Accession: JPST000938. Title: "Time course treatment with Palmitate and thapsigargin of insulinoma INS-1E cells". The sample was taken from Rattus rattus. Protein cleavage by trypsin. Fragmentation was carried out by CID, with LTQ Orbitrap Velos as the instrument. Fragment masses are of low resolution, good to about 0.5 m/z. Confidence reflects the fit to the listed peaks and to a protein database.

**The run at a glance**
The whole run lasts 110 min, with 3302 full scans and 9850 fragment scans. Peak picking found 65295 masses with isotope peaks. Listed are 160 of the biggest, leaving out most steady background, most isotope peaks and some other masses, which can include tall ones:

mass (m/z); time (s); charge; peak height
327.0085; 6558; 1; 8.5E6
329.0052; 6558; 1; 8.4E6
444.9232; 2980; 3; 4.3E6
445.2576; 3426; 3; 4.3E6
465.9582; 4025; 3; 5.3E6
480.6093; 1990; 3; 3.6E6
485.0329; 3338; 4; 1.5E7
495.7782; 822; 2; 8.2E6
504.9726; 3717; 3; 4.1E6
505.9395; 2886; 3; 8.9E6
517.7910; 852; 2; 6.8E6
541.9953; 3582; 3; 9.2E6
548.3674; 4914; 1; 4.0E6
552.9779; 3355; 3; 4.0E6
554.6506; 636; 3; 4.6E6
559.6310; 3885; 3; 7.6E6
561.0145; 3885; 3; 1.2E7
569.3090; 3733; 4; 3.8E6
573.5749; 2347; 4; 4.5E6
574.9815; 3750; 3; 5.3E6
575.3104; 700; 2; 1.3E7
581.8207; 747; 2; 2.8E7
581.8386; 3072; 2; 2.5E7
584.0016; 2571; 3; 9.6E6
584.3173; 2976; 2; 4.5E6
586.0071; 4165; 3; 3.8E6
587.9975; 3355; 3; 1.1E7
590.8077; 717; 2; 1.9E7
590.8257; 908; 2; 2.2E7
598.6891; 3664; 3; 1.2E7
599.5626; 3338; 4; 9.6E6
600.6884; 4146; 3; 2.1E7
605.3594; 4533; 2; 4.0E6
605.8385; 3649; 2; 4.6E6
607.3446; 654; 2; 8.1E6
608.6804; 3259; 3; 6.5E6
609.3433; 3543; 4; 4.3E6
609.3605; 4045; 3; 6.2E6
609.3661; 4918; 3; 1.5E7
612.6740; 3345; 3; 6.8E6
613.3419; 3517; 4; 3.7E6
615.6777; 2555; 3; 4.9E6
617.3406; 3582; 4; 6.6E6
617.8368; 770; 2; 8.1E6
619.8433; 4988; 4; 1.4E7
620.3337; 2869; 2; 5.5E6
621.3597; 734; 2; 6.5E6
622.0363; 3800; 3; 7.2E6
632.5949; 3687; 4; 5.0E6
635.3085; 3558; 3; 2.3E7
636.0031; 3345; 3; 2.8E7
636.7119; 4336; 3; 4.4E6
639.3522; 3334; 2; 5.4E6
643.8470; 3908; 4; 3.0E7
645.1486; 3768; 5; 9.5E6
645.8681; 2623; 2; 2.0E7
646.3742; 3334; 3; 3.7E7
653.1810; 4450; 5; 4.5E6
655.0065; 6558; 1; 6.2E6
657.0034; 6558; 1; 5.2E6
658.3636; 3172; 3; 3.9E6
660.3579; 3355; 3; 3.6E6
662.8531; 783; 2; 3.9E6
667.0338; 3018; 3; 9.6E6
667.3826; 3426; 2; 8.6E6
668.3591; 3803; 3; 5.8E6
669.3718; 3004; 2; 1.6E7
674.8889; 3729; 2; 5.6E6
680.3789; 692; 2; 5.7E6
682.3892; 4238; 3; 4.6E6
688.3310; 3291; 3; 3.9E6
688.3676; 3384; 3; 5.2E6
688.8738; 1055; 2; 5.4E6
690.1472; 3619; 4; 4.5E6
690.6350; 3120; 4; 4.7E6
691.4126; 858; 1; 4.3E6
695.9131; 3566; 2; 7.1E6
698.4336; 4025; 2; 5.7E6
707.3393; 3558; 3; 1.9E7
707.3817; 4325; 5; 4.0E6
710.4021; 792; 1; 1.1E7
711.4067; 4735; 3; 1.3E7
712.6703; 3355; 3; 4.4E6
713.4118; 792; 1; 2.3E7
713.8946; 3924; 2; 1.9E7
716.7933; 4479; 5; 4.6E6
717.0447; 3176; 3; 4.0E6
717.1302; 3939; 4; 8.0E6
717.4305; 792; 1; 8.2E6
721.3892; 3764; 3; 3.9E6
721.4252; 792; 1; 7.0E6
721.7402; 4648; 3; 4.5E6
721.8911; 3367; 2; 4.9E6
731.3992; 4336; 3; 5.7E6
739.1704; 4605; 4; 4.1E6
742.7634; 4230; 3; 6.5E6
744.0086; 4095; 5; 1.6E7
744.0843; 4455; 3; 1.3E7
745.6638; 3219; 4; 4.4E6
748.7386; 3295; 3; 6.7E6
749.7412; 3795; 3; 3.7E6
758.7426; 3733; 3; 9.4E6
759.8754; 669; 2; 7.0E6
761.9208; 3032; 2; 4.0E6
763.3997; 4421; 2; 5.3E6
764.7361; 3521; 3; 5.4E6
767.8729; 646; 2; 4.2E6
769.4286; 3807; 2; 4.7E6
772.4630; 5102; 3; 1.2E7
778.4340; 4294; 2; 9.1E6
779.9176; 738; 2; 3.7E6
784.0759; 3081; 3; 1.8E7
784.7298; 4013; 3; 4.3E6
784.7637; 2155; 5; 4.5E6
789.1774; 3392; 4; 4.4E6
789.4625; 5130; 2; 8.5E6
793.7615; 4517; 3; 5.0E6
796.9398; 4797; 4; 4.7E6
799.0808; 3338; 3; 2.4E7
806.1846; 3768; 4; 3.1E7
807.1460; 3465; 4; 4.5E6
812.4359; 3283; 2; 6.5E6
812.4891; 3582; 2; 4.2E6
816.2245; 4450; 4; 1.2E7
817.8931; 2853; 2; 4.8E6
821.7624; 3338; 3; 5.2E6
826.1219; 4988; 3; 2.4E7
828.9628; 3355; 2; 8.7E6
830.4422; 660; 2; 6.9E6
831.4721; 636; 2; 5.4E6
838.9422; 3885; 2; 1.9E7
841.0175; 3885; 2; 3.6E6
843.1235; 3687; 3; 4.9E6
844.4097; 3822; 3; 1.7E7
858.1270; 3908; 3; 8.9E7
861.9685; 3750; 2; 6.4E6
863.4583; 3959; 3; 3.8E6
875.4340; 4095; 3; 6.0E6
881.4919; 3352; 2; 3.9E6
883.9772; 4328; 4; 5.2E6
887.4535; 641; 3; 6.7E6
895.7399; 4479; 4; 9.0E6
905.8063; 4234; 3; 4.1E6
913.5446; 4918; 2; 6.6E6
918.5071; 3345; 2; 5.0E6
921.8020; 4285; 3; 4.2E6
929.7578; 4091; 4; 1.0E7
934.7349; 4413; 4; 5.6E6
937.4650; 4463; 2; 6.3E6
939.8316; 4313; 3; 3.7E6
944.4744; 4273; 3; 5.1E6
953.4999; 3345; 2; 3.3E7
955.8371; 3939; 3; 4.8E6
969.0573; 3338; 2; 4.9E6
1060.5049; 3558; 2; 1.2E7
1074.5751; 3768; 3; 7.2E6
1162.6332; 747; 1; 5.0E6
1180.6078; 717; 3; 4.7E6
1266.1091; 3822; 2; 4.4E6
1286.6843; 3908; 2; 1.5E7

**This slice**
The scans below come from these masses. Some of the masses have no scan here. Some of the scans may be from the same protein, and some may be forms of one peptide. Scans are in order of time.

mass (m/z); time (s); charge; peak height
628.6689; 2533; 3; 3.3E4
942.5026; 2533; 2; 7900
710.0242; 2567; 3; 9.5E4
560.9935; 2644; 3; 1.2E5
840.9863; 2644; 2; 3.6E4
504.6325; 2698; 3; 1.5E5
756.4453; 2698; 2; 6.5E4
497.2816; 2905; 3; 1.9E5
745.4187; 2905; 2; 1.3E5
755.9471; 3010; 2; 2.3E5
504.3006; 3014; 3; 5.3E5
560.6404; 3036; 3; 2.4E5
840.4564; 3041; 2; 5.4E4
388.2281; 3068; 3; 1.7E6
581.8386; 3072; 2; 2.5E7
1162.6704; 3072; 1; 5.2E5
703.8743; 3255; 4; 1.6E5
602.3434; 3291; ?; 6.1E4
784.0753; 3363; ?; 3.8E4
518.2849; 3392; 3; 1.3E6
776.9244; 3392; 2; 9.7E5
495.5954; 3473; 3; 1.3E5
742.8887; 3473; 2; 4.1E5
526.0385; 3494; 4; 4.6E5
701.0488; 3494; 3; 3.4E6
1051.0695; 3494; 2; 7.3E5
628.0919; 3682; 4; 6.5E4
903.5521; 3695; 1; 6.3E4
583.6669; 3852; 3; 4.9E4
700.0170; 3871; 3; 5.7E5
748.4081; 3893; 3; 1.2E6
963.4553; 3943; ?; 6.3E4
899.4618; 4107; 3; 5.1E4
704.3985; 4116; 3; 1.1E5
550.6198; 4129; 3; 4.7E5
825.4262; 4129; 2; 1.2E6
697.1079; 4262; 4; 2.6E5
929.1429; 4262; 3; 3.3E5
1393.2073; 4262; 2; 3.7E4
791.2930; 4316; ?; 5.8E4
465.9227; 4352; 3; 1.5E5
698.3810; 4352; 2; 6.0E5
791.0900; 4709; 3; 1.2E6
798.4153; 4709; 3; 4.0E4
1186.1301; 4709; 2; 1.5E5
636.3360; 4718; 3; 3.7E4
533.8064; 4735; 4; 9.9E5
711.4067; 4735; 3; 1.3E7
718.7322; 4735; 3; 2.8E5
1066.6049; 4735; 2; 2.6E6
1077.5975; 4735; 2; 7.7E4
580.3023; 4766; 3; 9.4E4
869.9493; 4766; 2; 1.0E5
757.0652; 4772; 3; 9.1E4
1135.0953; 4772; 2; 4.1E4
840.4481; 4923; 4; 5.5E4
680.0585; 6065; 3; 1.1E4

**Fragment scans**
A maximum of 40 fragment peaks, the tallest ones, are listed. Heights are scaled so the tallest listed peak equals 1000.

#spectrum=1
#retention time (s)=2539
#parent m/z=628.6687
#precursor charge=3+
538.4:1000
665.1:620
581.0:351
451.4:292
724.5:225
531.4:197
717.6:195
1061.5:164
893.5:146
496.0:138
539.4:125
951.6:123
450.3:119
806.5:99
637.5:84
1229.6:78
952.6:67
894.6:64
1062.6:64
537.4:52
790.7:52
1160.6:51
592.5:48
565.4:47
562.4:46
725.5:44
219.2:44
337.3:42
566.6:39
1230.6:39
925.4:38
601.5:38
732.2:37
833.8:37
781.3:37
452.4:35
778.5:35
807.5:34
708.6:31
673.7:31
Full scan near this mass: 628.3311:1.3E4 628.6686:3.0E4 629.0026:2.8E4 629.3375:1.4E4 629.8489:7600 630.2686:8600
Assignments: y1 at 451.4; y1 iso1 at 452.4; b6^2 at 496.0; b7^2 at 531.4; y2 at 538.4; y2 iso1 at 539.4; b2 at 562.4; b8^2 at 581.0; y3 at 637.5; b10-H2O^2 at 665.1; b11^2 at 717.6; y4 at 724.5; y4 iso1 at 725.5; b4 at 778.5; y5-NH3 at 806.5; y5-NH3 iso1 at 807.5; b5 at 893.5; b7 at 1061.5; b7 iso1 at 1062.6; b8 at 1160.6; b9-H2O at 1229.6; b9-H2O iso1 at 1230.6
Proposed sequence: (itraq8)-PC(cam)SEDPAVSVSK(itraq8)
Estimated probability: 99%

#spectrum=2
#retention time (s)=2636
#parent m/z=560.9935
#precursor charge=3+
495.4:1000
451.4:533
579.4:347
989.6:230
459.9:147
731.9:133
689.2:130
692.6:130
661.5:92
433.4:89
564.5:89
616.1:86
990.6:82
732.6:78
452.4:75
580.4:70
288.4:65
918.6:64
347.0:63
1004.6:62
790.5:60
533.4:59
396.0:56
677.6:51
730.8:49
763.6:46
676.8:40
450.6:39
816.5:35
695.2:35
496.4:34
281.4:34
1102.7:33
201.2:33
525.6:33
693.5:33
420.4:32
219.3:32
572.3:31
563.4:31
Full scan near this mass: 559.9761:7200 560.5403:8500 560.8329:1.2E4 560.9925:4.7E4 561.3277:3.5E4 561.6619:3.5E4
Assignments: y3^2 at 347.0; b4^2 at 396.0; b1 at 420.4; y1-H2O at 433.4; y1 at 451.4; y1 iso1 at 452.4; b5^2 at 459.9; b6^2 at 495.4; b2 at 533.4; y2 at 579.4; y2 iso1 at 580.4; b8^2 at 616.1; b3 at 661.5; y3 at 692.6; y3 iso1 at 693.5; y4 at 763.6; b4 at 790.5; b5 at 918.6; b6 at 989.6; b6 iso1 at 990.6; b7 at 1102.7
Proposed sequence: (itraq8)-DIQEQALQK(itraq8)
Estimated probability: 99%

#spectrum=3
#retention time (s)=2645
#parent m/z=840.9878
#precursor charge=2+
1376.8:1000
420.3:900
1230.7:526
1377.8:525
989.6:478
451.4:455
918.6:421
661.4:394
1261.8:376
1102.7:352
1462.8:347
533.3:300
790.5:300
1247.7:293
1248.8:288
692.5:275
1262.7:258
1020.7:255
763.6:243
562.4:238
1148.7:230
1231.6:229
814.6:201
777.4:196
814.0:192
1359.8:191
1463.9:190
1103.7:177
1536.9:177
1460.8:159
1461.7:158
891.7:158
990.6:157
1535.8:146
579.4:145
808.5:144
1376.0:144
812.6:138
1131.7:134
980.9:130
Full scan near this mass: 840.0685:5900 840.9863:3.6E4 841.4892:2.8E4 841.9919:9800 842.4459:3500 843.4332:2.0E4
Same neutral mass as scan 2, in a different charge state and at about the same time. The peaks in common include scan 2's b4, b5, b6, b7, y1, y2, y3 and y4.
Assignments: b1 at 420.3; y1 at 451.4; b2 at 533.3; y2-NH3 at 562.4; y2 at 579.4; b3 at 661.4; y3 at 692.5; y4 at 763.6; b4 at 790.5; y5 at 891.7; b5 at 918.6; b6 at 989.6; b6 iso1 at 990.6; y6 at 1020.7; b7 at 1102.7; b7 iso1 at 1103.7; y7-NH3 at 1131.7; y7 at 1148.7; b8 at 1230.7; b8 iso1 at 1231.6; y8 at 1261.8; y8 iso1 at 1262.7
Proposed sequence: (itraq8)-DIQEQALQK(itraq8)
Estimated probability: 99%

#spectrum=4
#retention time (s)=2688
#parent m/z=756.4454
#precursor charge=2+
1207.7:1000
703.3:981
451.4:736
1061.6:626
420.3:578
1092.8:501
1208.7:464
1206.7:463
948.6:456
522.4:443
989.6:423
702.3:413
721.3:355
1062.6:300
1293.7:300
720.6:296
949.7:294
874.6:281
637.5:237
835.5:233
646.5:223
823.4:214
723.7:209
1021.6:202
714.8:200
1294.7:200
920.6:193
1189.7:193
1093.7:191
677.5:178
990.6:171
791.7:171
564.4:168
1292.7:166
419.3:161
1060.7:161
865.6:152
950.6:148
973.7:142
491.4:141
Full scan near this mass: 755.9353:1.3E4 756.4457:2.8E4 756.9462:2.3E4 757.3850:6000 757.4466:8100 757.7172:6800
Assignments: b1 at 420.3; y1 at 451.4; b2 at 491.4; y2 or a3 at 564.4; y3 at 677.5; b4 at 721.3; y4 at 791.7; b5 at 835.5; y5 at 920.6; b6 at 948.6; b6 iso1 at 949.7; y6 at 1021.6; b7 at 1061.6; b7 iso1 at 1062.6; y7 at 1092.8; y7 iso1 at 1093.7
Proposed sequence: (itraq8)-DATENLIK(itraq8)
Estimated probability: 99%

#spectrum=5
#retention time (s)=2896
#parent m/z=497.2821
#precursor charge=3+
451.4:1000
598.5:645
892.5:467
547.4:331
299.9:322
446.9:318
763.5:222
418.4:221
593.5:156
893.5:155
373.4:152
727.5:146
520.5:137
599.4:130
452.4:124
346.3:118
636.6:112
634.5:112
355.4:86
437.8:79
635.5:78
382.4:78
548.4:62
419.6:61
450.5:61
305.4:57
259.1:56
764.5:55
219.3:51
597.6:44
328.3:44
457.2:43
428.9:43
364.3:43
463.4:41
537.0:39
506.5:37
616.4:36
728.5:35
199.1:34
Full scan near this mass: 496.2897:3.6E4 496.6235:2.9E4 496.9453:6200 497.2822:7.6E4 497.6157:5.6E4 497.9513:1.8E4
Assignments: y2^2 at 299.9; y3^2 at 364.3; b4-H2O^2 at 373.4; b4^2 at 382.4; b1 at 418.4; b1 iso1 at 419.6; y4^2 at 428.9; b5-H2O^2 at 437.8; b5^2 at 446.9; y1 at 451.4; y1 iso1 at 452.4; y5-H2O^2 at 463.4; b6^2 at 520.5; y6^2 at 537.0; b2 at 547.4; b2 iso1 at 548.4; y2 at 598.5; y2 iso1 at 599.4; b3-H2O at 616.4; b3 at 634.5; y3 at 727.5; y3 iso1 at 728.5; b4 at 763.5; b4 iso1 at 764.5; b5 at 892.5; b5 iso1 at 893.5
Proposed sequence: (itraq8)-IESEEFK(itraq8)
Estimated probability: 99%

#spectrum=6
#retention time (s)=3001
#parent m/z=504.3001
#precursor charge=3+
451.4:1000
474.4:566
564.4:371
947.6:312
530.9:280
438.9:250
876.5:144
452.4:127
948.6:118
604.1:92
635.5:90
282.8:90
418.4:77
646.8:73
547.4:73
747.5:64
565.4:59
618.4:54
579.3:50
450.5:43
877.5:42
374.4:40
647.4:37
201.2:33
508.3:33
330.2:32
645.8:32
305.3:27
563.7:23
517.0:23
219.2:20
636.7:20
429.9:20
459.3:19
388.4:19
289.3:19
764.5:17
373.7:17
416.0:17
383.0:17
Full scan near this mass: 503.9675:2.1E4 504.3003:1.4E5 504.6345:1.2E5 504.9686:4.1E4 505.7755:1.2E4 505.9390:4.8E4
Assignments: y2^2 at 282.8; b1 at 418.4; b5^2 at 438.9; y1 at 451.4; y1 iso1 at 452.4; b6^2 at 474.4; b7^2 at 530.9; y2 at 564.4; y2 iso1 at 565.4; b3 at 618.4; y3 at 635.5; b4 at 747.5; y4 at 764.5; b5 at 876.5; b5 iso1 at 877.5; b6 at 947.6; b6 iso1 at 948.6
Proposed sequence: (itraq8)-IEAEEAIK(itraq8)
Estimated probability: 99%

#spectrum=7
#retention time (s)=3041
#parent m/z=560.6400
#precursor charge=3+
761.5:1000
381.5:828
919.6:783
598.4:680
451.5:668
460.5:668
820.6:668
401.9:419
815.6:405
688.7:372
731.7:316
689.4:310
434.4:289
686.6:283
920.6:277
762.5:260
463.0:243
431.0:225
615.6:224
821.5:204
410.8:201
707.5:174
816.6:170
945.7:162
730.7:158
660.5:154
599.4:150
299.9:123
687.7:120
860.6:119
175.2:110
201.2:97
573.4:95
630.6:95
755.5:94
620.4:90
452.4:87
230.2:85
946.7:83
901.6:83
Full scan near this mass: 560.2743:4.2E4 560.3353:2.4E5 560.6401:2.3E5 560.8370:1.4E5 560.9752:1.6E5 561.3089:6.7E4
Assignments: y2^2 at 299.9; y3^2 at 381.5; b5-H2O^2 at 401.9; b5^2 at 410.8; y4^2 at 431.0; y1-NH3 at 434.4; y1 at 451.5; y1 iso1 at 452.4; b6^2 at 460.5; y2 at 598.4; y2 iso1 at 599.4; b8^2 at 615.6; b3 at 620.4; b4 at 707.5; y3 at 761.5; y3 iso1 at 762.5; b5 at 820.6; b5 iso1 at 821.5; y4 at 860.6; b6-H2O at 901.6; b6 at 919.6; b6 iso1 at 920.6
Proposed sequence: (itraq8)-DAESLVYM(ox)K(itraq8)
Estimated probability: 99%

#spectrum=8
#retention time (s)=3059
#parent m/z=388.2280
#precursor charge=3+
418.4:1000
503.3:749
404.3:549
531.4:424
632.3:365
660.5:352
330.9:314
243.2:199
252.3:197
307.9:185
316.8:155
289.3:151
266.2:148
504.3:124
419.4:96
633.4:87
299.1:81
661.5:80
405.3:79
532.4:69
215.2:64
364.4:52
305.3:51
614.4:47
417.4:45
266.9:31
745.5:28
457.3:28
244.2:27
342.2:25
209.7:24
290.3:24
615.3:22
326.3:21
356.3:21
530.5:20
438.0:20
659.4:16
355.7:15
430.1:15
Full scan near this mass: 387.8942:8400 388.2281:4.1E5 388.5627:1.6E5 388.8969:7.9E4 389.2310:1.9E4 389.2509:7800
Assignments: y4-H2O^2 at 243.2; y4^2 at 252.3; b2^2 at 266.2; y2 at 289.3; y5-H2O^2 at 307.9; y5^2 at 316.8; b3^2 at 330.9; y3 at 404.3; y3 iso1 at 405.3; b1 at 418.4; b1 iso1 at 419.4; b5^2 at 438.0; y4 at 503.3; y4 iso1 at 504.3; b2 at 531.4; b2 iso1 at 532.4; y5-H2O at 614.4; y5 at 632.3; y5 iso1 at 633.4; b3 at 660.5; b3 iso1 at 661.5; y6 at 745.5
Proposed sequence: (itraq8)-LLEVDNR
Estimated probability: 98%

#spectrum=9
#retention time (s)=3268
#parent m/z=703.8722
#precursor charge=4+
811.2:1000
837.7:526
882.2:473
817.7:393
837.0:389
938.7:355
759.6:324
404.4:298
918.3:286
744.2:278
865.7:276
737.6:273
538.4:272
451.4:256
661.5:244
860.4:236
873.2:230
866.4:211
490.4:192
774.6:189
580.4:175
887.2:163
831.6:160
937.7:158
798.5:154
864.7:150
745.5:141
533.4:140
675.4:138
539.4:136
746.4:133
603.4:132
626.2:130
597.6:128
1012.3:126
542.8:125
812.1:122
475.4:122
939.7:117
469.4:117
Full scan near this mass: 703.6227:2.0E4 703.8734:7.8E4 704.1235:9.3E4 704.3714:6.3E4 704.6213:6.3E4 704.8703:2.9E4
Assignments: y1 at 451.4; b2 at 533.4; y2 at 538.4; b3 at 661.5; y8^2 at 744.2; b4 at 774.6; y9^2 at 817.7; y10^2 at 882.2; b5 at 937.7; y11^2 at 938.7
Proposed sequence: (itraq8)-IDQLM(diox)IEM(ox)DGTENK(itraq8)SK(itraq8)
Estimated probability: 90%

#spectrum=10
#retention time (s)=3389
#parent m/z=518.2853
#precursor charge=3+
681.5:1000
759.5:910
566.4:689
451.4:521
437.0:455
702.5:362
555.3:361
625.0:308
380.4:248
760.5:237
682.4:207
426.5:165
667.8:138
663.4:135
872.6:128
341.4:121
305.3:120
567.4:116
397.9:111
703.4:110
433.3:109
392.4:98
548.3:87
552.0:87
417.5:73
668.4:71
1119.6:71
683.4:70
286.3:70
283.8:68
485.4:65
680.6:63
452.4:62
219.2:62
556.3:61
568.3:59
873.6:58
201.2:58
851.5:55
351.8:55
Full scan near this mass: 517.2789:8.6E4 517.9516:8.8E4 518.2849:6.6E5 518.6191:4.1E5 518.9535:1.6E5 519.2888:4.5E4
Assignments: y2^2 at 283.8; y3^2 at 341.4; b3^2 at 351.8; b4^2 at 380.4; b1 at 392.4; y4^2 at 397.9; y5-H2O^2 at 417.5; y5^2 at 426.5; y1-H2O at 433.3; b5^2 at 437.0; y1 at 451.4; y1 iso1 at 452.4; b6-H2O^2 at 485.4; b7^2 at 552.0; b2 at 555.3; b2 iso1 at 556.3; y2 at 566.4; y2 iso1 at 567.4; y3-H2O at 663.4; y3 at 681.5; y3 iso1 at 682.4; b3 at 702.5; b3 iso1 at 703.4; b4 at 759.5; b4 iso1 at 760.5; y5 at 851.5; b5 at 872.6; b5 iso1 at 873.6
Proposed sequence: (itraq8)-SYFGLDDK(itraq8)
Estimated probability: 99%

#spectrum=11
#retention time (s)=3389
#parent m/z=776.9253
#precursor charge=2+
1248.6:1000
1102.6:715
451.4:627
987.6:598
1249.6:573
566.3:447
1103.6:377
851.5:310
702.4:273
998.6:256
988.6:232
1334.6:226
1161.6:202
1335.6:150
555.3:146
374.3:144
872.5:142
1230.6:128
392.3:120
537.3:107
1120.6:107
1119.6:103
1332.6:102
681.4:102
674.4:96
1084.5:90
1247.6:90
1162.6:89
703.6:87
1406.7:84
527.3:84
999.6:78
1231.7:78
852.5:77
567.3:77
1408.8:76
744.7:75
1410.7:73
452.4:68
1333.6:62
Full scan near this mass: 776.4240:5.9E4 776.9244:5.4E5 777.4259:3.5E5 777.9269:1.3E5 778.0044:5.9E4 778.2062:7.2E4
Same neutral mass as scan 10, in a different charge state and at about the same time. Recurring here: scan 10's b1, b2, b3, b5, y1, y2, y3 and y5.
Assignments: b1 at 392.3; y1 at 451.4; y1 iso1 at 452.4; a2 at 527.3; b2-H2O at 537.3; b2 at 555.3; y2 at 566.3; y2 iso1 at 567.3; a3 at 674.4; y3 at 681.4; b3 at 702.4; b3 iso1 at 703.6; y5 at 851.5; y5 iso1 at 852.5; b5 at 872.5; b6 at 987.6; b6 iso1 at 988.6; y6 at 998.6; y6 iso1 at 999.6; b7 at 1102.6; b7 iso1 at 1103.6; y7 at 1161.6; y7 iso1 at 1162.6
Proposed sequence: (itraq8)-SYFGLDDK(itraq8)
Estimated probability: 99%

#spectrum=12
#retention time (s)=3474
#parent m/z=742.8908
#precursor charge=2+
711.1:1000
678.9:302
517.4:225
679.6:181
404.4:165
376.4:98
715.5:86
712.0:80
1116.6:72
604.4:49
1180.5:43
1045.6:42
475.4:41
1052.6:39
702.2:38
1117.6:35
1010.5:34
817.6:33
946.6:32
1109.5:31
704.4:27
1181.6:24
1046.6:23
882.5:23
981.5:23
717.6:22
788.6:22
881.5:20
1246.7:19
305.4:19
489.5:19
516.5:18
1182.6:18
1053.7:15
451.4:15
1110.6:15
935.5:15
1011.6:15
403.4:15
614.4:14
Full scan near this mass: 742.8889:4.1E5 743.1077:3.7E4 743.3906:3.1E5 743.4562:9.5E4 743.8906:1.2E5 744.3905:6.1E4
Assignments: b1 at 376.4; b2 at 475.4; b3 at 604.4; b4 at 717.6; b5 at 788.6; y8 at 1010.5; y8 iso1 at 1011.6; y9 at 1109.5; y9 iso1 at 1110.6
Proposed sequence: (itraq8)-AVELAM(ox)IM(ox)DR
Estimated probability: 90%

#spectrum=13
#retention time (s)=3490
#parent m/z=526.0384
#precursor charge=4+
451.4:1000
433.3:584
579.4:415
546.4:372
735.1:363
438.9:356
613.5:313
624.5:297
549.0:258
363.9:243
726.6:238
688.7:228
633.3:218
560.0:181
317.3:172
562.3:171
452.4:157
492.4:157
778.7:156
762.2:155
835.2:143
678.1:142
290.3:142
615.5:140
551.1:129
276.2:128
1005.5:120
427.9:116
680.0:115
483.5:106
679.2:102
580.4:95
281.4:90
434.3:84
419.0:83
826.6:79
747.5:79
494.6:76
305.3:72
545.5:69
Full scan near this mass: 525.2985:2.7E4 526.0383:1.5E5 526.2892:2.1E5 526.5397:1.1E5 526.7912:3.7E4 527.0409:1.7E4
Assignments: y2^2 at 290.3; b3^2 at 317.3; y3^2 at 363.9; y4^2 at 427.9; b1 at 433.3; b5^2 at 438.9; y1 at 451.4; y1 iso1 at 452.4; y5^2 at 492.4; b2 at 546.4; y6^2 at 549.0; b7-H2O^2 at 551.1; b7^2 at 560.0; y2 at 579.4; y2 iso1 at 580.4; y7^2 at 613.5; b8-H2O^2 or b3-H2O at 615.5; b8^2 at 624.5; b3 at 633.3; y8^2 at 678.1; b9^2 at 688.7; y3 at 726.6; y9^2 at 735.1; b4 at 747.5; b10^2 at 762.2; y10^2 at 778.7; y11^2 at 835.2; b6 at 1005.5
Proposed sequence: (itraq8)-QLSNEELEQFQK(itraq8)
Estimated probability: 99%

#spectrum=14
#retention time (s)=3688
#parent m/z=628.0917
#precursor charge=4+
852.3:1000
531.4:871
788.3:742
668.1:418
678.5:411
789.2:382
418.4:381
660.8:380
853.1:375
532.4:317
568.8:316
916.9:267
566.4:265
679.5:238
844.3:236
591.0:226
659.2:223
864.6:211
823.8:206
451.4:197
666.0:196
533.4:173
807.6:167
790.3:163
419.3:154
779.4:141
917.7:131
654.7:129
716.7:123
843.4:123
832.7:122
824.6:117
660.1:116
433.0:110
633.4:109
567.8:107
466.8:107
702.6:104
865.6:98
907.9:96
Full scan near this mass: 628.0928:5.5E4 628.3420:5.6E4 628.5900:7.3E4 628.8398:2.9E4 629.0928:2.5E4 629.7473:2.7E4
Assignments: b1 at 418.4; y3 at 419.3; b2 at 531.4; y4 at 532.4; y7^2 at 591.0; y5 at 633.4; y9^2 at 668.1; b3 at 678.5; b3 iso1 at 679.5; y12^2 at 788.3; b4 at 807.6; y13^2 at 823.8; y14^2 at 852.3; b5 at 864.6; b5 iso1 at 865.6; y15^2 at 916.9
Proposed sequence: (itraq8)-LLFEGAGS(-h2o)NPGDK(itraq8)TLEDR
Estimated probability: 60%
Next best: (itraq8)-LLFEGAGSNPGD(-h2o)K(itraq8)TLEDR (confidence 20%)
Too few site-determining ions to place the modification firmly.

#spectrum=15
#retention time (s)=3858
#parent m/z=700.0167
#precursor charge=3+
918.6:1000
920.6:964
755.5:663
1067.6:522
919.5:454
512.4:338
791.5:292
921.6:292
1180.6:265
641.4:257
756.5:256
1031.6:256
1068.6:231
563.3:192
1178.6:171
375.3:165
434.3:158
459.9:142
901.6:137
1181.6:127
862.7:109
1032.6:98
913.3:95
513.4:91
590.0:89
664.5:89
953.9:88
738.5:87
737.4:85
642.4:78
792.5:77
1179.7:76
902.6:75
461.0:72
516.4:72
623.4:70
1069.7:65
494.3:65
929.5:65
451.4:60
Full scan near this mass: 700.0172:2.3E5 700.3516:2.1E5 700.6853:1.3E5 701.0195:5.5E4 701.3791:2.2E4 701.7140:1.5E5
Assignments: y3 at 375.3; b1 at 434.3; y7^2 at 459.9; y4-H2O at 494.3; y4 at 512.4; y4 iso1 at 513.4; y8^2 at 516.4; b2 at 563.3; y9^2 at 590.0; y5-H2O at 623.4; y5 at 641.4; y5 iso1 at 642.4; a3 at 664.5; y6-H2O at 737.4; y6-NH3 at 738.5; y6 at 755.5; y6 iso1 at 756.5; b4 at 791.5; b4 iso1 at 792.5; b11^2 at 862.7; b12^2 at 913.3; y7 at 918.6; y7 iso1 at 919.5; b5 at 920.6; b5 iso1 at 921.6; y8 at 1031.6; y8 iso1 at 1032.6; b6 at 1067.6; b6 iso1 at 1068.6; y9 at 1178.6; y9 iso1 at 1179.7; b7 at 1180.6; b7 iso1 at 1181.6
Proposed sequence: (itraq8)-EEEVEFLYNEHTVR
Estimated probability: 99%

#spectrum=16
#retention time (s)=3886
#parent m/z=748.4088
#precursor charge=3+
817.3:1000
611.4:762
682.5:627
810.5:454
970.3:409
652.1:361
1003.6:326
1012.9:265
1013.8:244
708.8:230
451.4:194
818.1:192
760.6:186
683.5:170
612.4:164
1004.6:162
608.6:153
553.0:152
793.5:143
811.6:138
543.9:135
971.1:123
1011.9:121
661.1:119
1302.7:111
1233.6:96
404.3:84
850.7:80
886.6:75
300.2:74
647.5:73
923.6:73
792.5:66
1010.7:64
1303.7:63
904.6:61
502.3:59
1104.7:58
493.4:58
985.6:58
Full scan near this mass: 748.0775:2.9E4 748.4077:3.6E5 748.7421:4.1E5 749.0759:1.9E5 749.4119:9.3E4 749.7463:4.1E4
Assignments: b1 at 404.3; y1 at 451.4; b7-H2O^2 at 493.4; b8-H2O^2 at 543.9; b8^2 at 553.0; b9-H2O^2 at 608.6; y2 at 611.4; y2 iso1 at 612.4; b3 at 647.5; b10-H2O^2 at 652.1; b10^2 at 661.1; y3 at 682.5; y3 iso1 at 683.5; b11-H2O^2 at 708.8; b4 at 760.6; y4-H2O at 792.5; y4-NH3 at 793.5; y4 at 810.5; y4 iso1 at 811.6; b13^2 at 817.3; b6-H2O at 886.6; b6 at 904.6; y5 at 923.6; b7-H2O at 985.6; b7 at 1003.6; b7 iso1 at 1004.6; y6 at 1010.7; b8 at 1104.7; b9 at 1233.6; b10-H2O at 1302.7
Proposed sequence: (itraq8)-VN(deam)QIGSVTESLQAC(cam)K(itraq8)
Estimated probability: 80%
Next best: (itraq8)-VNQ(deam)IGSVTESLQAC(cam)K(itraq8) (confidence 10%)
Too few site-determining ions to place the modification firmly.

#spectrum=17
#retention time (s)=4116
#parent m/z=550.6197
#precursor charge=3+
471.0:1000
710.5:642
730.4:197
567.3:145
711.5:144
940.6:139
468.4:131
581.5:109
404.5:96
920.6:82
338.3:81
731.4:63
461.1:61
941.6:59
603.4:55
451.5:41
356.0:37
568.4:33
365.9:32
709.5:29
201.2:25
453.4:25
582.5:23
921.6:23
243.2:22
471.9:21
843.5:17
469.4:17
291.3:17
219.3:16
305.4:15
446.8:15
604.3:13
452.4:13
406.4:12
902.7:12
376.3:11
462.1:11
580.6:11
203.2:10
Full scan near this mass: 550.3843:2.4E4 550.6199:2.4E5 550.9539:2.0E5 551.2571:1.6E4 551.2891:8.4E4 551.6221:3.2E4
Assignments: y2 at 338.3; y5^2 at 365.9; b4^2 at 404.5; y3 at 453.4; b5^2 at 461.1; b1 at 468.4; b1 iso1 at 469.4; y7^2 at 471.0; y4 at 567.3; y4 iso1 at 568.4; b2 at 581.5; b2 iso1 at 582.5; b3 at 710.5; b3 iso1 at 711.5; y5 at 730.4; y5 iso1 at 731.4; y6 at 843.5; b5 at 920.6; b5 iso1 at 921.6; y7 at 940.6; y7 iso1 at 941.6
Proposed sequence: (itraq8)-YLEPLYNDYR
Estimated probability: 99%

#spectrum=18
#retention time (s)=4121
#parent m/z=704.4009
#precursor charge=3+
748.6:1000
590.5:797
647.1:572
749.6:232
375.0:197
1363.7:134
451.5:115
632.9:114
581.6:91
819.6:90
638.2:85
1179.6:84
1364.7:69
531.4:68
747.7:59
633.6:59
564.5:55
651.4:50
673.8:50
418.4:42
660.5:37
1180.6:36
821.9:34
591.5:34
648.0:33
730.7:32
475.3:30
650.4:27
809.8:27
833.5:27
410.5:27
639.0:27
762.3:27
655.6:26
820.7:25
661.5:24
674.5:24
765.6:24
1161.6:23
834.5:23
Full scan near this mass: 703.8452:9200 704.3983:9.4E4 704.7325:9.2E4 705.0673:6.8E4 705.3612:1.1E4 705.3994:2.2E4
Assignments: y4^2 at 375.0; y5^2 at 410.5; b1 at 418.4; y1 at 451.5; b2 at 531.4; y2 at 564.5; b7-H2O^2 at 581.6; b7^2 at 590.5; y3-H2O at 633.6; b8-H2O^2 at 638.2; b8^2 at 647.1; y3 at 651.4; b3 at 660.5; y4 at 748.6; y4 iso1 at 749.6; b11-H2O^2 at 765.6; y5 at 819.6; y5 iso1 at 820.7; b7-H2O at 1161.6; b7 at 1179.6; b7 iso1 at 1180.6; b9 at 1363.7; b9 iso1 at 1364.7
Proposed sequence: (itraq8)-LIEEENM(ox)LAPSLK(itraq8)
Estimated probability: 99%

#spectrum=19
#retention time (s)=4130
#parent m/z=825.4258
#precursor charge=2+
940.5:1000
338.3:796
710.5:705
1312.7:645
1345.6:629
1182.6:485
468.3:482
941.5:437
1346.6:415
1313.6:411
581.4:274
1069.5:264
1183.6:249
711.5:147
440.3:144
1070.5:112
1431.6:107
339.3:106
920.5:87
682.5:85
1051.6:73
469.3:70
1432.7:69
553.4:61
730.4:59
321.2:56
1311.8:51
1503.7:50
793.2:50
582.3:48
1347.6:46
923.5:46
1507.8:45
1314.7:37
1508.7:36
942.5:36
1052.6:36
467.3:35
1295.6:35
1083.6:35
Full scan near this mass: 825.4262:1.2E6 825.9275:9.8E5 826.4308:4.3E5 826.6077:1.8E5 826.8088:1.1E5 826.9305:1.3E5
Same neutral mass as scan 17, at another charge and at about the same time. Recurring here: scan 17's b1, b2, b3, b5, y2, y5 and y7.
Assignments: y2-NH3 at 321.2; y2 at 338.3; a1 at 440.3; b1 at 468.3; b1 iso1 at 469.3; a2 at 553.4; b2 at 581.4; b2 iso1 at 582.3; a3 at 682.5; b3 at 710.5; b3 iso1 at 711.5; y5 at 730.4; b5 at 920.5; y7-NH3 at 923.5; y7 at 940.5; y7 iso1 at 941.5; y8-H2O at 1051.6; y8-H2O iso1 at 1052.6; y8 at 1069.5; y8 iso1 at 1070.5; b6 at 1083.6; y9 at 1182.6; y9 iso1 at 1183.6; b8-NH3 at 1295.6; b8 at 1312.7; b8 iso1 at 1313.6
Proposed sequence: (itraq8)-YLEPLYNDYR
Estimated probability: 99%

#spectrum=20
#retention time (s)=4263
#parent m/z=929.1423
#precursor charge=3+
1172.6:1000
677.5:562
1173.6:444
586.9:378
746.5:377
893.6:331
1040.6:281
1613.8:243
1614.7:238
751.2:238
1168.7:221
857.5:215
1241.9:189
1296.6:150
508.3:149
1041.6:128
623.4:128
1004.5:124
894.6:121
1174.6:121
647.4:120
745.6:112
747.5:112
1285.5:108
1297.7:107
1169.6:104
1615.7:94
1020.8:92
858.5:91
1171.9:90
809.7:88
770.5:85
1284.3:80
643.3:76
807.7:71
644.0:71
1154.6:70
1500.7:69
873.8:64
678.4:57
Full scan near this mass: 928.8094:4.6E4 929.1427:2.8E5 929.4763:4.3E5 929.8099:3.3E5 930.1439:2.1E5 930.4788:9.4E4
Assignments: y2 at 508.3; y8^2 at 586.9; y3 at 623.4; y9^2 at 643.3; b3 at 647.4; b9^2 at 677.5; y11^2 at 745.6; b4 at 746.5; b4 iso1 at 747.5; b10^2 at 751.2; y4 at 770.5; b11^2 at 807.7; y12^2 at 809.7; y5 at 857.5; y5 iso1 at 858.5; y13^2 at 873.8; b5 at 893.6; b5 iso1 at 894.6; y6 at 1004.5; y15^2 at 1020.8; b6 at 1040.6; b6 iso1 at 1041.6; y8-H2O at 1154.6; b7 at 1168.7; b7 iso1 at 1169.6; y8 at 1172.6; y8 iso1 at 1173.6; b8 at 1296.6; b8 iso1 at 1297.7; b10 at 1500.7; b11 at 1613.8; b11 iso1 at 1614.7
Proposed sequence: (itraq8)-ENVVFFQQGM(ox)LPAM(ox)SFDGK(itraq8)
Estimated probability: 99%

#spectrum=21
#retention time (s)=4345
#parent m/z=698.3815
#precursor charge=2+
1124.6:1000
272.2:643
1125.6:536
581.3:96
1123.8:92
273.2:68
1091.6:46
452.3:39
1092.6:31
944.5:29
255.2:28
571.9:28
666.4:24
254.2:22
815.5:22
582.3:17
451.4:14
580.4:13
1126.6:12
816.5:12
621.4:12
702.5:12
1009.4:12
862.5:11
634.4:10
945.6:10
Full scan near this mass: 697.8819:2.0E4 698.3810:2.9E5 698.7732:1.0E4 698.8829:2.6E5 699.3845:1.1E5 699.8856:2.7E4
Assignments: y2-H2O at 254.2; y2-NH3 at 255.2; y2 at 272.2; b1 at 452.3; b2 at 581.3; b2 iso1 at 582.3; a3 at 666.4; y7 at 815.5; y7 iso1 at 816.5; b5 at 862.5; y8 at 944.5; y8 iso1 at 945.6; b7 at 1124.6; b7 iso1 at 1125.6
Proposed sequence: (itraq8)-FELPAFDPR
Estimated probability: 99%

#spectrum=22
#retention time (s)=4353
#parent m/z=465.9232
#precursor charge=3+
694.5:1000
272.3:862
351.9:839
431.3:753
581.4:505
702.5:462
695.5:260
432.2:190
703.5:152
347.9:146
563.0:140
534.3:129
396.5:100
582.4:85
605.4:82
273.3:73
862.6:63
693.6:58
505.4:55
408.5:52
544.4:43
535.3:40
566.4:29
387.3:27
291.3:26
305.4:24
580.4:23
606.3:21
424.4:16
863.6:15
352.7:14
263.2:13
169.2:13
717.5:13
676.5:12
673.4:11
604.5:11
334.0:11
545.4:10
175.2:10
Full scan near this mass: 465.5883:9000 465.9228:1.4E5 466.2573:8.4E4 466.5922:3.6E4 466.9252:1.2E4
Same neutral mass as scan 21, in a different charge state and at about the same time. The peaks in common include scan 21's b2, b5 and y2.
Assignments: y1 at 175.2; y2 at 272.3; b2^2 at 291.3; b3^2 at 347.9; y6^2 at 351.9; y3 at 387.3; b4^2 at 396.5; y7^2 at 408.5; b5^2 at 431.3; b6^2 at 505.4; y4 at 534.3; y4 iso1 at 535.3; b7^2 at 563.0; b2 at 581.4; b2 iso1 at 582.4; y5 at 605.4; y5 iso1 at 606.3; b3 at 694.5; b3 iso1 at 695.5; y6 at 702.5; y6 iso1 at 703.5; b5 at 862.6; b5 iso1 at 863.6
Proposed sequence: (itraq8)-FELPAFDPR
Estimated probability: 99%

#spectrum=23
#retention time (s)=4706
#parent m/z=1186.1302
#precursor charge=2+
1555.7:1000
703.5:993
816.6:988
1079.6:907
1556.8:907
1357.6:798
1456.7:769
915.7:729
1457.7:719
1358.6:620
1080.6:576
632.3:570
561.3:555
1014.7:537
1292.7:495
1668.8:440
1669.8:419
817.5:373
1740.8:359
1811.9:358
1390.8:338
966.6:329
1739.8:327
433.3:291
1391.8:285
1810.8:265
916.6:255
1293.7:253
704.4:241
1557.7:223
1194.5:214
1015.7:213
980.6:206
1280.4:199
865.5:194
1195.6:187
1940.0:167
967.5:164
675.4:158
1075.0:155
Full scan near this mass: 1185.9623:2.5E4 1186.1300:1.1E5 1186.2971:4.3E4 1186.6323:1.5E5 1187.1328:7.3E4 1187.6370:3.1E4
Assignments: b2 at 433.3; b3 at 561.3; b4 at 632.3; a5 at 675.4; b5 at 703.5; b5 iso1 at 704.4; b6 at 816.6; b6 iso1 at 817.5; y7 at 865.5; b7 at 915.7; b7 iso1 at 916.6; y8 at 966.6; y8 iso1 at 967.5; b8 at 1014.7; b8 iso1 at 1015.7; y9 at 1079.6; y9 iso1 at 1080.6; y10 at 1194.5; y10 iso1 at 1195.6; b10 at 1292.7; b10 iso1 at 1293.7; y11 at 1357.6; y11 iso1 at 1358.6; y12 at 1456.7; y12 iso1 at 1457.7; y13 at 1555.7; y13 iso1 at 1556.8; y14 at 1668.8; y14 iso1 at 1669.8; y15 at 1739.8; y15 iso1 at 1740.8; y16 at 1810.8; y16 iso1 at 1811.9
Proposed sequence: (itraq8)-GAQAAIVVYDITNQETFAR
Estimated probability: 99%

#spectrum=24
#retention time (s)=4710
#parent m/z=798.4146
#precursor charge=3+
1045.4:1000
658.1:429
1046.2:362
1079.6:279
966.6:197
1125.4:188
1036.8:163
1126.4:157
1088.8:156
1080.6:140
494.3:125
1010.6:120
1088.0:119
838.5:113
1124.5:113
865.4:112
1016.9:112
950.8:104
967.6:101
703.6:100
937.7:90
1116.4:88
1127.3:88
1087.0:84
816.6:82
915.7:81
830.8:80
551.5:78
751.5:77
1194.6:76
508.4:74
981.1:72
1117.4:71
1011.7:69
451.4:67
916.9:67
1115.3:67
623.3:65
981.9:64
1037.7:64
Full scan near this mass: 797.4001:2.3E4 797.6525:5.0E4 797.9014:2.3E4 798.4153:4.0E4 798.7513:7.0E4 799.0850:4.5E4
Assignments: no assignments
Proposed sequence: unidentified

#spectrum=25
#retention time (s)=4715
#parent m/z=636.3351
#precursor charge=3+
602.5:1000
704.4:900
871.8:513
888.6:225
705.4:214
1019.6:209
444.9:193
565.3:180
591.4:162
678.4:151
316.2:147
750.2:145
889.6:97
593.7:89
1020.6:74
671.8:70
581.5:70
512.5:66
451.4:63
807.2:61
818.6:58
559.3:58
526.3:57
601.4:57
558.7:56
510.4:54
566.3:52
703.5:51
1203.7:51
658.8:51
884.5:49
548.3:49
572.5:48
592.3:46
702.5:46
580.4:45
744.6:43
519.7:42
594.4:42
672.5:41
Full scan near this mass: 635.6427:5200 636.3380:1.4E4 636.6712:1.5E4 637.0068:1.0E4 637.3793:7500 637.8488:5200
Assignments: no assignments
Proposed sequence: not identified

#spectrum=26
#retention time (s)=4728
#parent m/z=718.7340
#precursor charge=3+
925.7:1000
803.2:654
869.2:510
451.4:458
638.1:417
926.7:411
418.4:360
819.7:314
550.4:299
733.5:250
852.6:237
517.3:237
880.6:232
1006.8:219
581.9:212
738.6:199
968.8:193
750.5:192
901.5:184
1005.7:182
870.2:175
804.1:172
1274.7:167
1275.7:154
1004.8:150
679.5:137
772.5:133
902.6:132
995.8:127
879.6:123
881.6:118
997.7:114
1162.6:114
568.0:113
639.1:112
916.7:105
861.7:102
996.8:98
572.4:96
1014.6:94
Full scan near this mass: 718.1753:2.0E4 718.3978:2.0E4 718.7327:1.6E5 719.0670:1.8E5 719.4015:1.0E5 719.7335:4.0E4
Assignments: b1 at 418.4; y1 at 451.4; b2 at 517.3; y2 at 550.4; y8^2 at 638.1; y3 at 679.5; b4 at 733.5; b10^2 at 738.6; y4 at 750.5; b11^2 at 803.2; y11^2 at 819.7; b12^2 or a5 at 852.6; y12^2 at 869.2; b5 at 880.6; b5 iso1 at 881.6; y5 at 901.5; y5 iso1 at 902.6; y6 at 1014.6; y8 at 1274.7; y8 iso1 at 1275.7
Proposed sequence: (itraq8)-LVSEFPYIEAEVK(itraq8) with a sodium ion in place of a proton (+21.982 Da) (unlocalised)
Estimated probability: 90%

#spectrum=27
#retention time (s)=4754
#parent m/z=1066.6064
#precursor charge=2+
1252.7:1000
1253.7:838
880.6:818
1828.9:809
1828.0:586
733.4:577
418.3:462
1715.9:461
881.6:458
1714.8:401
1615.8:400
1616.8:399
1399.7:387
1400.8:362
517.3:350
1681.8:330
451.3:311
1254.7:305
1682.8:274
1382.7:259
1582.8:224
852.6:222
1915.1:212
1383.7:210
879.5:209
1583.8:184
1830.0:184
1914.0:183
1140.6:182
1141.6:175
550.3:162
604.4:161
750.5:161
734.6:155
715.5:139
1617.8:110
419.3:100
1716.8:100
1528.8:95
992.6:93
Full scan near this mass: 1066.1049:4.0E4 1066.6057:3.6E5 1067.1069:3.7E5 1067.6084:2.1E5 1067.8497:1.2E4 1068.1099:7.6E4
Compared with scan 26, this peptide measures about 21.98 Da lighter. The peaks in common include that scan's b1, b2, b4, b5, y1, y2 and y4. Moved by the same mass: scan 26's y5 to 879.5, y6 to 992.6, y8 to 1252.7.
Assignments: b1 at 418.3; b1 iso1 at 419.3; y1 at 451.3; b2 at 517.3; y2 at 550.3; b3 at 604.4; b4-H2O at 715.5; b4 at 733.4; b4 iso1 at 734.6; y4 at 750.5; a5 at 852.6; y5 at 879.5; b5 at 880.6; b5 iso1 at 881.6; y6 at 992.6; b7 at 1140.6; y8 at 1252.7; b9 at 1382.7; b9 iso1 at 1383.7; y9 at 1399.7; y9 iso1 at 1400.8; y10 at 1528.8; b11 at 1582.8; b11 iso1 at 1583.8; y11 at 1615.8; y11 iso1 at 1616.8; b12 at 1681.8; b12 iso1 at 1682.8; y12 at 1714.8; y12 iso1 at 1715.9
Proposed sequence: (itraq8)-LVSEFPYIEAEVK(itraq8)
Estimated probability: 99%

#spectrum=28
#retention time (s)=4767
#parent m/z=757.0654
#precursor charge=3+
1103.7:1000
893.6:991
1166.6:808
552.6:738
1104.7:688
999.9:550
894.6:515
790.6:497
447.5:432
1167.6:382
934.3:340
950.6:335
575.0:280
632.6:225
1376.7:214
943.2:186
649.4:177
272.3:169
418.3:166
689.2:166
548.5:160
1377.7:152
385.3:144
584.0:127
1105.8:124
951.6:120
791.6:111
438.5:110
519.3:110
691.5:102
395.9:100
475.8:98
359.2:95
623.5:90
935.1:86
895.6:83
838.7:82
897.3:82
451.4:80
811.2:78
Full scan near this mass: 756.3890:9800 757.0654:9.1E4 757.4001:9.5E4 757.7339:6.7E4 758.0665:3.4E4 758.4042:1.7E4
Assignments: y2 at 272.3; y3 at 385.3; b5^2 at 395.9; b1 at 418.3; y7^2 at 447.5; b6^2 at 475.8; b2 at 519.3; y4 at 548.5; y9^2 at 552.6; b8-H2O^2 at 575.0; b8^2 at 584.0; b9-H2O^2 at 623.5; b9^2 at 632.6; y5 at 649.4; b10^2 at 689.2; b4 at 691.5; b5 at 790.6; b5 iso1 at 791.6; b12^2 at 811.2; y7 at 893.6; y7 iso1 at 894.6; b14-H2O^2 at 934.3; b14^2 at 943.2; b6 at 950.6; b6 iso1 at 951.6; b15^2 at 999.9; y9 at 1103.7; y9 iso1 at 1104.7; b8 at 1166.6; b8 iso1 at 1167.6; b10 at 1376.7; b10 iso1 at 1377.7
Proposed sequence: (itraq8)-LTDGVC(cam)SEPLPFTYLPR
Estimated probability: 99%

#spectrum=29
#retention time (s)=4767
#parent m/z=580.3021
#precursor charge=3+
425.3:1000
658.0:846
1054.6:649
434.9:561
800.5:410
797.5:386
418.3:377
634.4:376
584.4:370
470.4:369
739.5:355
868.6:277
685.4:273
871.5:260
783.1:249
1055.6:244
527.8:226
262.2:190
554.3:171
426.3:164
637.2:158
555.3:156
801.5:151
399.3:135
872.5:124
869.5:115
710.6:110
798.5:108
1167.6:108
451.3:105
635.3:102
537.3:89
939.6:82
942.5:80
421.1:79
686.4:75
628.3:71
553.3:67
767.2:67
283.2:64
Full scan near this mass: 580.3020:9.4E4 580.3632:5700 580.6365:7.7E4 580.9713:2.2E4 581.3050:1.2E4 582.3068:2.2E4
Assignments: y2 at 262.2; b4^2 at 399.3; b1 at 418.3; y3 at 425.3; y3 iso1 at 426.3; b5^2 at 434.9; b6^2 at 470.4; b7^2 at 527.8; y9^2 at 553.3; y4-H2O at 554.3; b8^2 at 584.4; b3 at 634.4; b3 iso1 at 635.3; b9^2 at 658.0; y5 at 685.4; y5 iso1 at 686.4; b10^2 at 739.5; b11^2 at 783.1; b4 at 797.5; b4 iso1 at 798.5; y6 at 800.5; y6 iso1 at 801.5; b5 at 868.6; b5 iso1 at 869.5; y7 at 871.5; y7 iso1 at 872.5; b6 at 939.6; y8 at 942.5; b7 at 1054.6; b7 iso1 at 1055.6; b8 at 1167.6
Proposed sequence: (itraq8)-ISEYAADIFYSR
Estimated probability: 99%

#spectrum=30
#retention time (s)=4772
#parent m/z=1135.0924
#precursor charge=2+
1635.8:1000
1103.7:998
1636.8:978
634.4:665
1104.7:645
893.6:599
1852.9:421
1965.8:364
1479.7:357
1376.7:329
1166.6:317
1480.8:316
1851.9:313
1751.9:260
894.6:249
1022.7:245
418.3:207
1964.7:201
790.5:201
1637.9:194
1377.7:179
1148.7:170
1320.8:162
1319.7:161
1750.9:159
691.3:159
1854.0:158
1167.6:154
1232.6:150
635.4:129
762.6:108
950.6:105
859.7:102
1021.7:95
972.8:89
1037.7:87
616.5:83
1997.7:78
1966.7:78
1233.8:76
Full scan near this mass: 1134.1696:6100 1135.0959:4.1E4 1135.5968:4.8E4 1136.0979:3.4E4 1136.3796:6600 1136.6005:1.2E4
The same neutral mass as scan 28, at another charge and at about the same time. Shared peaks include that scan's b1, b4, b5, b6, b8, b10, y7 and y9.
Assignments: b1 at 418.3; b3-H2O at 616.5; b3 at 634.4; b3 iso1 at 635.4; b4 at 691.3; a5 at 762.6; b5 at 790.5; y7 at 893.6; y7 iso1 at 894.6; b6 at 950.6; b7 at 1037.7; y9 at 1103.7; y9 iso1 at 1104.7; b8-H2O at 1148.7; b8 at 1166.6; b8 iso1 at 1167.6; y10 at 1232.6; y10 iso1 at 1233.8; y11 at 1319.7; y11 iso1 at 1320.8; b10 at 1376.7; b10 iso1 at 1377.7; y12 at 1479.7; y12 iso1 at 1480.8; y14 at 1635.8; y14 iso1 at 1636.8; y15 at 1750.9; y16 at 1851.9; y16 iso1 at 1852.9
Proposed sequence: (itraq8)-LTDGVC(cam)SEPLPFTYLPR
Estimated probability: 99%

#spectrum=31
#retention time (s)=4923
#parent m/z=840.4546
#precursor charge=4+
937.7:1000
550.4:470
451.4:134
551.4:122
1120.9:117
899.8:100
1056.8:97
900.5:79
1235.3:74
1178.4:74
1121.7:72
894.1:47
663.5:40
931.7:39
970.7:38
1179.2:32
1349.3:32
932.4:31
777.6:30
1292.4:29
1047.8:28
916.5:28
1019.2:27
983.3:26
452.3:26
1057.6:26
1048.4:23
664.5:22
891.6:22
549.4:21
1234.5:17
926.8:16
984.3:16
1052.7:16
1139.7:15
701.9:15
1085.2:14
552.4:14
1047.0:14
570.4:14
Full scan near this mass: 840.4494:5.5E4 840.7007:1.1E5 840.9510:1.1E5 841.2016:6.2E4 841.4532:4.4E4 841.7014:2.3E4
Assignments: y1 at 451.4; y1 iso1 at 452.3; y2 at 550.4; y2 iso1 at 551.4; y3 at 663.5; y3 iso1 at 664.5; y4 at 777.6; y5 at 891.6; y15-H2O^2 at 970.7; b14^2 at 983.3; b15-H2O^2 at 1047.8; b15^2 at 1056.8; b17^2 at 1120.9; b7 at 1139.7; b18^2 at 1178.4
Proposed sequence: (itraq8)-SLEEFNDVYLVTHLM(ox)GADLNNIVK(itraq8)
Estimated probability: 90%

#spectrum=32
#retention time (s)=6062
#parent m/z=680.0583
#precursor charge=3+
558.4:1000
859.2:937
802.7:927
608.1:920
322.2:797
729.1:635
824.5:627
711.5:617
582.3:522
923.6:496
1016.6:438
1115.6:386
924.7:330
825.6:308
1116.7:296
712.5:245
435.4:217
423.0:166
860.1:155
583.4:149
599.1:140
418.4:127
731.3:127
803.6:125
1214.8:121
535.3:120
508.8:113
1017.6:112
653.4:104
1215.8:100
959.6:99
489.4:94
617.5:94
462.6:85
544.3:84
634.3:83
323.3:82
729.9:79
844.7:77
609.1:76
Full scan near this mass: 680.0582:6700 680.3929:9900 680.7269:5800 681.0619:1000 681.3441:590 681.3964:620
Assignments: y2 at 322.2; b1 at 418.4; b5^2 at 423.0; y3 at 435.4; y7^2 at 462.6; b2 at 489.4; b7^2 at 508.8; b8^2 at 558.4; y4 at 582.3; y4 iso1 at 583.4; b9-H2O^2 at 599.1; b9^2 at 608.1; b3 at 617.5; y5 at 711.5; y5 iso1 at 712.5; b11^2 at 729.1; b12^2 at 802.7; y6 at 824.5; y6 iso1 at 825.6; b5 at 844.7; b13^2 at 859.2; y7 at 923.6; y7 iso1 at 924.7; b6 at 959.6; b7 at 1016.6; b7 iso1 at 1017.6; b8 at 1115.6; b8 iso1 at 1116.7; b9 at 1214.8; b9 iso1 at 1215.8
Proposed sequence: (itraq8)-LAQNLDGVVIEFLFR
Estimated probability: 99%

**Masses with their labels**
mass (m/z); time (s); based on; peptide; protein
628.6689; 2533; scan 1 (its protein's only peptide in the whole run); (itraq8)-PC(cam)SEDPAVSVSK(itraq8); Dut (rests on one peptide)
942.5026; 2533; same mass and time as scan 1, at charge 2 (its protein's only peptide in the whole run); (itraq8)-PC(cam)SEDPAVSVSK(itraq8); Dut (rests on one peptide)
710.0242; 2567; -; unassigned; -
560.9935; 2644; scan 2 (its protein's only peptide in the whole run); (itraq8)-DIQEQALQK(itraq8); Kat6a (rests on one peptide)
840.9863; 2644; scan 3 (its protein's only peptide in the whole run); (itraq8)-DIQEQALQK(itraq8); Kat6a (rests on one peptide)
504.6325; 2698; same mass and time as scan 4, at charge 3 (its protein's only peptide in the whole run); (itraq8)-DATENLIK(itraq8); Tex10 (rests on one peptide)
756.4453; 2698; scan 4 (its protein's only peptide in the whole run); (itraq8)-DATENLIK(itraq8); Tex10 (rests on one peptide)
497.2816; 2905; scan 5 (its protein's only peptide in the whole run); (itraq8)-IESEEFK(itraq8); Bola3 (rests on one peptide)
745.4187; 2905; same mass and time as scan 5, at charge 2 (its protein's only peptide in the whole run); (itraq8)-IESEEFK(itraq8); Bola3 (rests on one peptide)
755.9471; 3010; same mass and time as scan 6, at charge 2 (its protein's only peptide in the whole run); (itraq8)-IEAEEAIK(itraq8); Elavl4 (or a close relative) (rests on one peptide)
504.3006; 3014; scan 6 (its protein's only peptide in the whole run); (itraq8)-IEAEEAIK(itraq8); Elavl4 (or a close relative) (rests on one peptide)
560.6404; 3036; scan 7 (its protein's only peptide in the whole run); (itraq8)-DAESLVYM(ox)K(itraq8); Ndufaf7 (rests on one peptide)
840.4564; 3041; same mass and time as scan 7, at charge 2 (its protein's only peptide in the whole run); (itraq8)-DAESLVYM(ox)K(itraq8); Ndufaf7 (rests on one peptide)
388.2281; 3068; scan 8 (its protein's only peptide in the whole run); (itraq8)-LLEVDNR; Mt-co2 (rests on one peptide)
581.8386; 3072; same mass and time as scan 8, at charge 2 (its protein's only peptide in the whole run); (itraq8)-LLEVDNR; Mt-co2 (rests on one peptide)
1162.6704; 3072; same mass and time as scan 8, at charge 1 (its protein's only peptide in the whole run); (itraq8)-LLEVDNR; Mt-co2 (rests on one peptide)
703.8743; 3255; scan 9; (itraq8)-IDQLM(diox)IEM(ox)DGTENK(itraq8)SK(itraq8); Eno1
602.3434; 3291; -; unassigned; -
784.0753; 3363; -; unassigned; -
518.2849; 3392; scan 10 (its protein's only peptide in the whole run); (itraq8)-SYFGLDDK(itraq8); Ifi47 (rests on one peptide)
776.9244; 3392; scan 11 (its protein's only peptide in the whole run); (itraq8)-SYFGLDDK(itraq8); Ifi47 (rests on one peptide)
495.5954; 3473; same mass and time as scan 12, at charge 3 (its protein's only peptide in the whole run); (itraq8)-AVELAM(ox)IM(ox)DR; Cpeb2 (rests on one peptide)
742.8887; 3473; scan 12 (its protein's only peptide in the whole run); (itraq8)-AVELAM(ox)IM(ox)DR; Cpeb2 (rests on one peptide)
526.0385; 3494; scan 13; (itraq8)-QLSNEELEQFQK(itraq8); Iars1
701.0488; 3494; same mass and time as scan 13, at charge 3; (itraq8)-QLSNEELEQFQK(itraq8); Iars1
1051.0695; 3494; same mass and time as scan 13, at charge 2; (itraq8)-QLSNEELEQFQK(itraq8); Iars1
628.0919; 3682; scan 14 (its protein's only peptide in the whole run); (itraq8)-LLFEGAGS(-h2o)NPGDK(itraq8)TLEDR (uncertain); Atp6v0d1, if the peptide is right (rests on one peptide)
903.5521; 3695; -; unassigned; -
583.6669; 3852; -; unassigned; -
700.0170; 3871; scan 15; (itraq8)-EEEVEFLYNEHTVR; Iars1
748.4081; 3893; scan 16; (itraq8)-VN(deam)QIGSVTESLQAC(cam)K(itraq8) (site uncertain); Eno1 (or a close relative)
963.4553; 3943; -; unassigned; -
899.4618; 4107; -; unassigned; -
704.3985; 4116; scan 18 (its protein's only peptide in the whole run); (itraq8)-LIEEENM(ox)LAPSLK(itraq8); Tubgcp4 (rests on one peptide)
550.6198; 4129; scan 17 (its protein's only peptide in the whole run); (itraq8)-YLEPLYNDYR; Prpf38a (rests on one peptide)
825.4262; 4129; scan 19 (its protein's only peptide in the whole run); (itraq8)-YLEPLYNDYR; Prpf38a (rests on one peptide)
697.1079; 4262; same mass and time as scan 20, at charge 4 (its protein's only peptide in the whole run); (itraq8)-ENVVFFQQGM(ox)LPAM(ox)SFDGK(itraq8); Uap1 (rests on one peptide)
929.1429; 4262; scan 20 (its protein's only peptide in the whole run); (itraq8)-ENVVFFQQGM(ox)LPAM(ox)SFDGK(itraq8); Uap1 (rests on one peptide)
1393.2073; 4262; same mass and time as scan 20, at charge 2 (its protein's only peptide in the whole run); (itraq8)-ENVVFFQQGM(ox)LPAM(ox)SFDGK(itraq8); Uap1 (rests on one peptide)
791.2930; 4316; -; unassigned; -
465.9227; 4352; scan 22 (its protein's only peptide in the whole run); (itraq8)-FELPAFDPR; Pnkp (rests on one peptide)
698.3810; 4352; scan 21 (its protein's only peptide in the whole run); (itraq8)-FELPAFDPR; Pnkp (rests on one peptide)
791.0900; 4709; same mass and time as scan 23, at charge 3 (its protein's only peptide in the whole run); (itraq8)-GAQAAIVVYDITNQETFAR; Rab5b (rests on one peptide)
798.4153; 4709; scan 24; unassigned; -
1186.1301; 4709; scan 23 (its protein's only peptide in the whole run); (itraq8)-GAQAAIVVYDITNQETFAR; Rab5b (rests on one peptide)
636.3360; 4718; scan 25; unassigned; -
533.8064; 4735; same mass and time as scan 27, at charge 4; (itraq8)-LVSEFPYIEAEVK(itraq8); Gpd2
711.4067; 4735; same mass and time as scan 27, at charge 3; (itraq8)-LVSEFPYIEAEVK(itraq8); Gpd2
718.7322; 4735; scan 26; (itraq8)-LVSEFPYIEAEVK(itraq8) plus a sodium ion in place of a proton (+21.982 Da), site not determined; Gpd2
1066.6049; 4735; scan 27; (itraq8)-LVSEFPYIEAEVK(itraq8); Gpd2
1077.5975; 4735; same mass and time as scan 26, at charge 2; (itraq8)-LVSEFPYIEAEVK(itraq8), carrying a sodium ion in place of a proton (+21.982 Da) at an undetermined site; Gpd2
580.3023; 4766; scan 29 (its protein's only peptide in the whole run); (itraq8)-ISEYAADIFYSR; Usp48 (rests on one peptide)
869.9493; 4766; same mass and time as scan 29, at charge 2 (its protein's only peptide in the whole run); (itraq8)-ISEYAADIFYSR; Usp48 (rests on one peptide)
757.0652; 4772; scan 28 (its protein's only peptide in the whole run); (itraq8)-LTDGVC(cam)SEPLPFTYLPR; Relb (rests on one peptide)
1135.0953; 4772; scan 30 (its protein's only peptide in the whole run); (itraq8)-LTDGVC(cam)SEPLPFTYLPR; Relb (rests on one peptide)
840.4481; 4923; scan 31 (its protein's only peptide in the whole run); (itraq8)-SLEEFNDVYLVTHLM(ox)GADLNNIVK(itraq8); Mapk14 (rests on one peptide)
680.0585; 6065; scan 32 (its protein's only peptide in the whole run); (itraq8)-LAQNLDGVVIEFLFR; Efr3b (rests on one peptide)

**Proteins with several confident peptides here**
- Scans 9 and 16: 2 peptides of Alpha-enolase (Eno1, P04764, Rattus norvegicus). These scans cover residues 90-105 and 344-358 of its 434 residues. 1 of the peptides could also come from a close relative.
- Scans 13 and 15: 2 peptides of Isoleucine--tRNA ligase, cytoplasmic (Iars1, F1LS86, Rattus norvegicus). These scans cover residues 673-686 and 918-929 of its 1262 residues.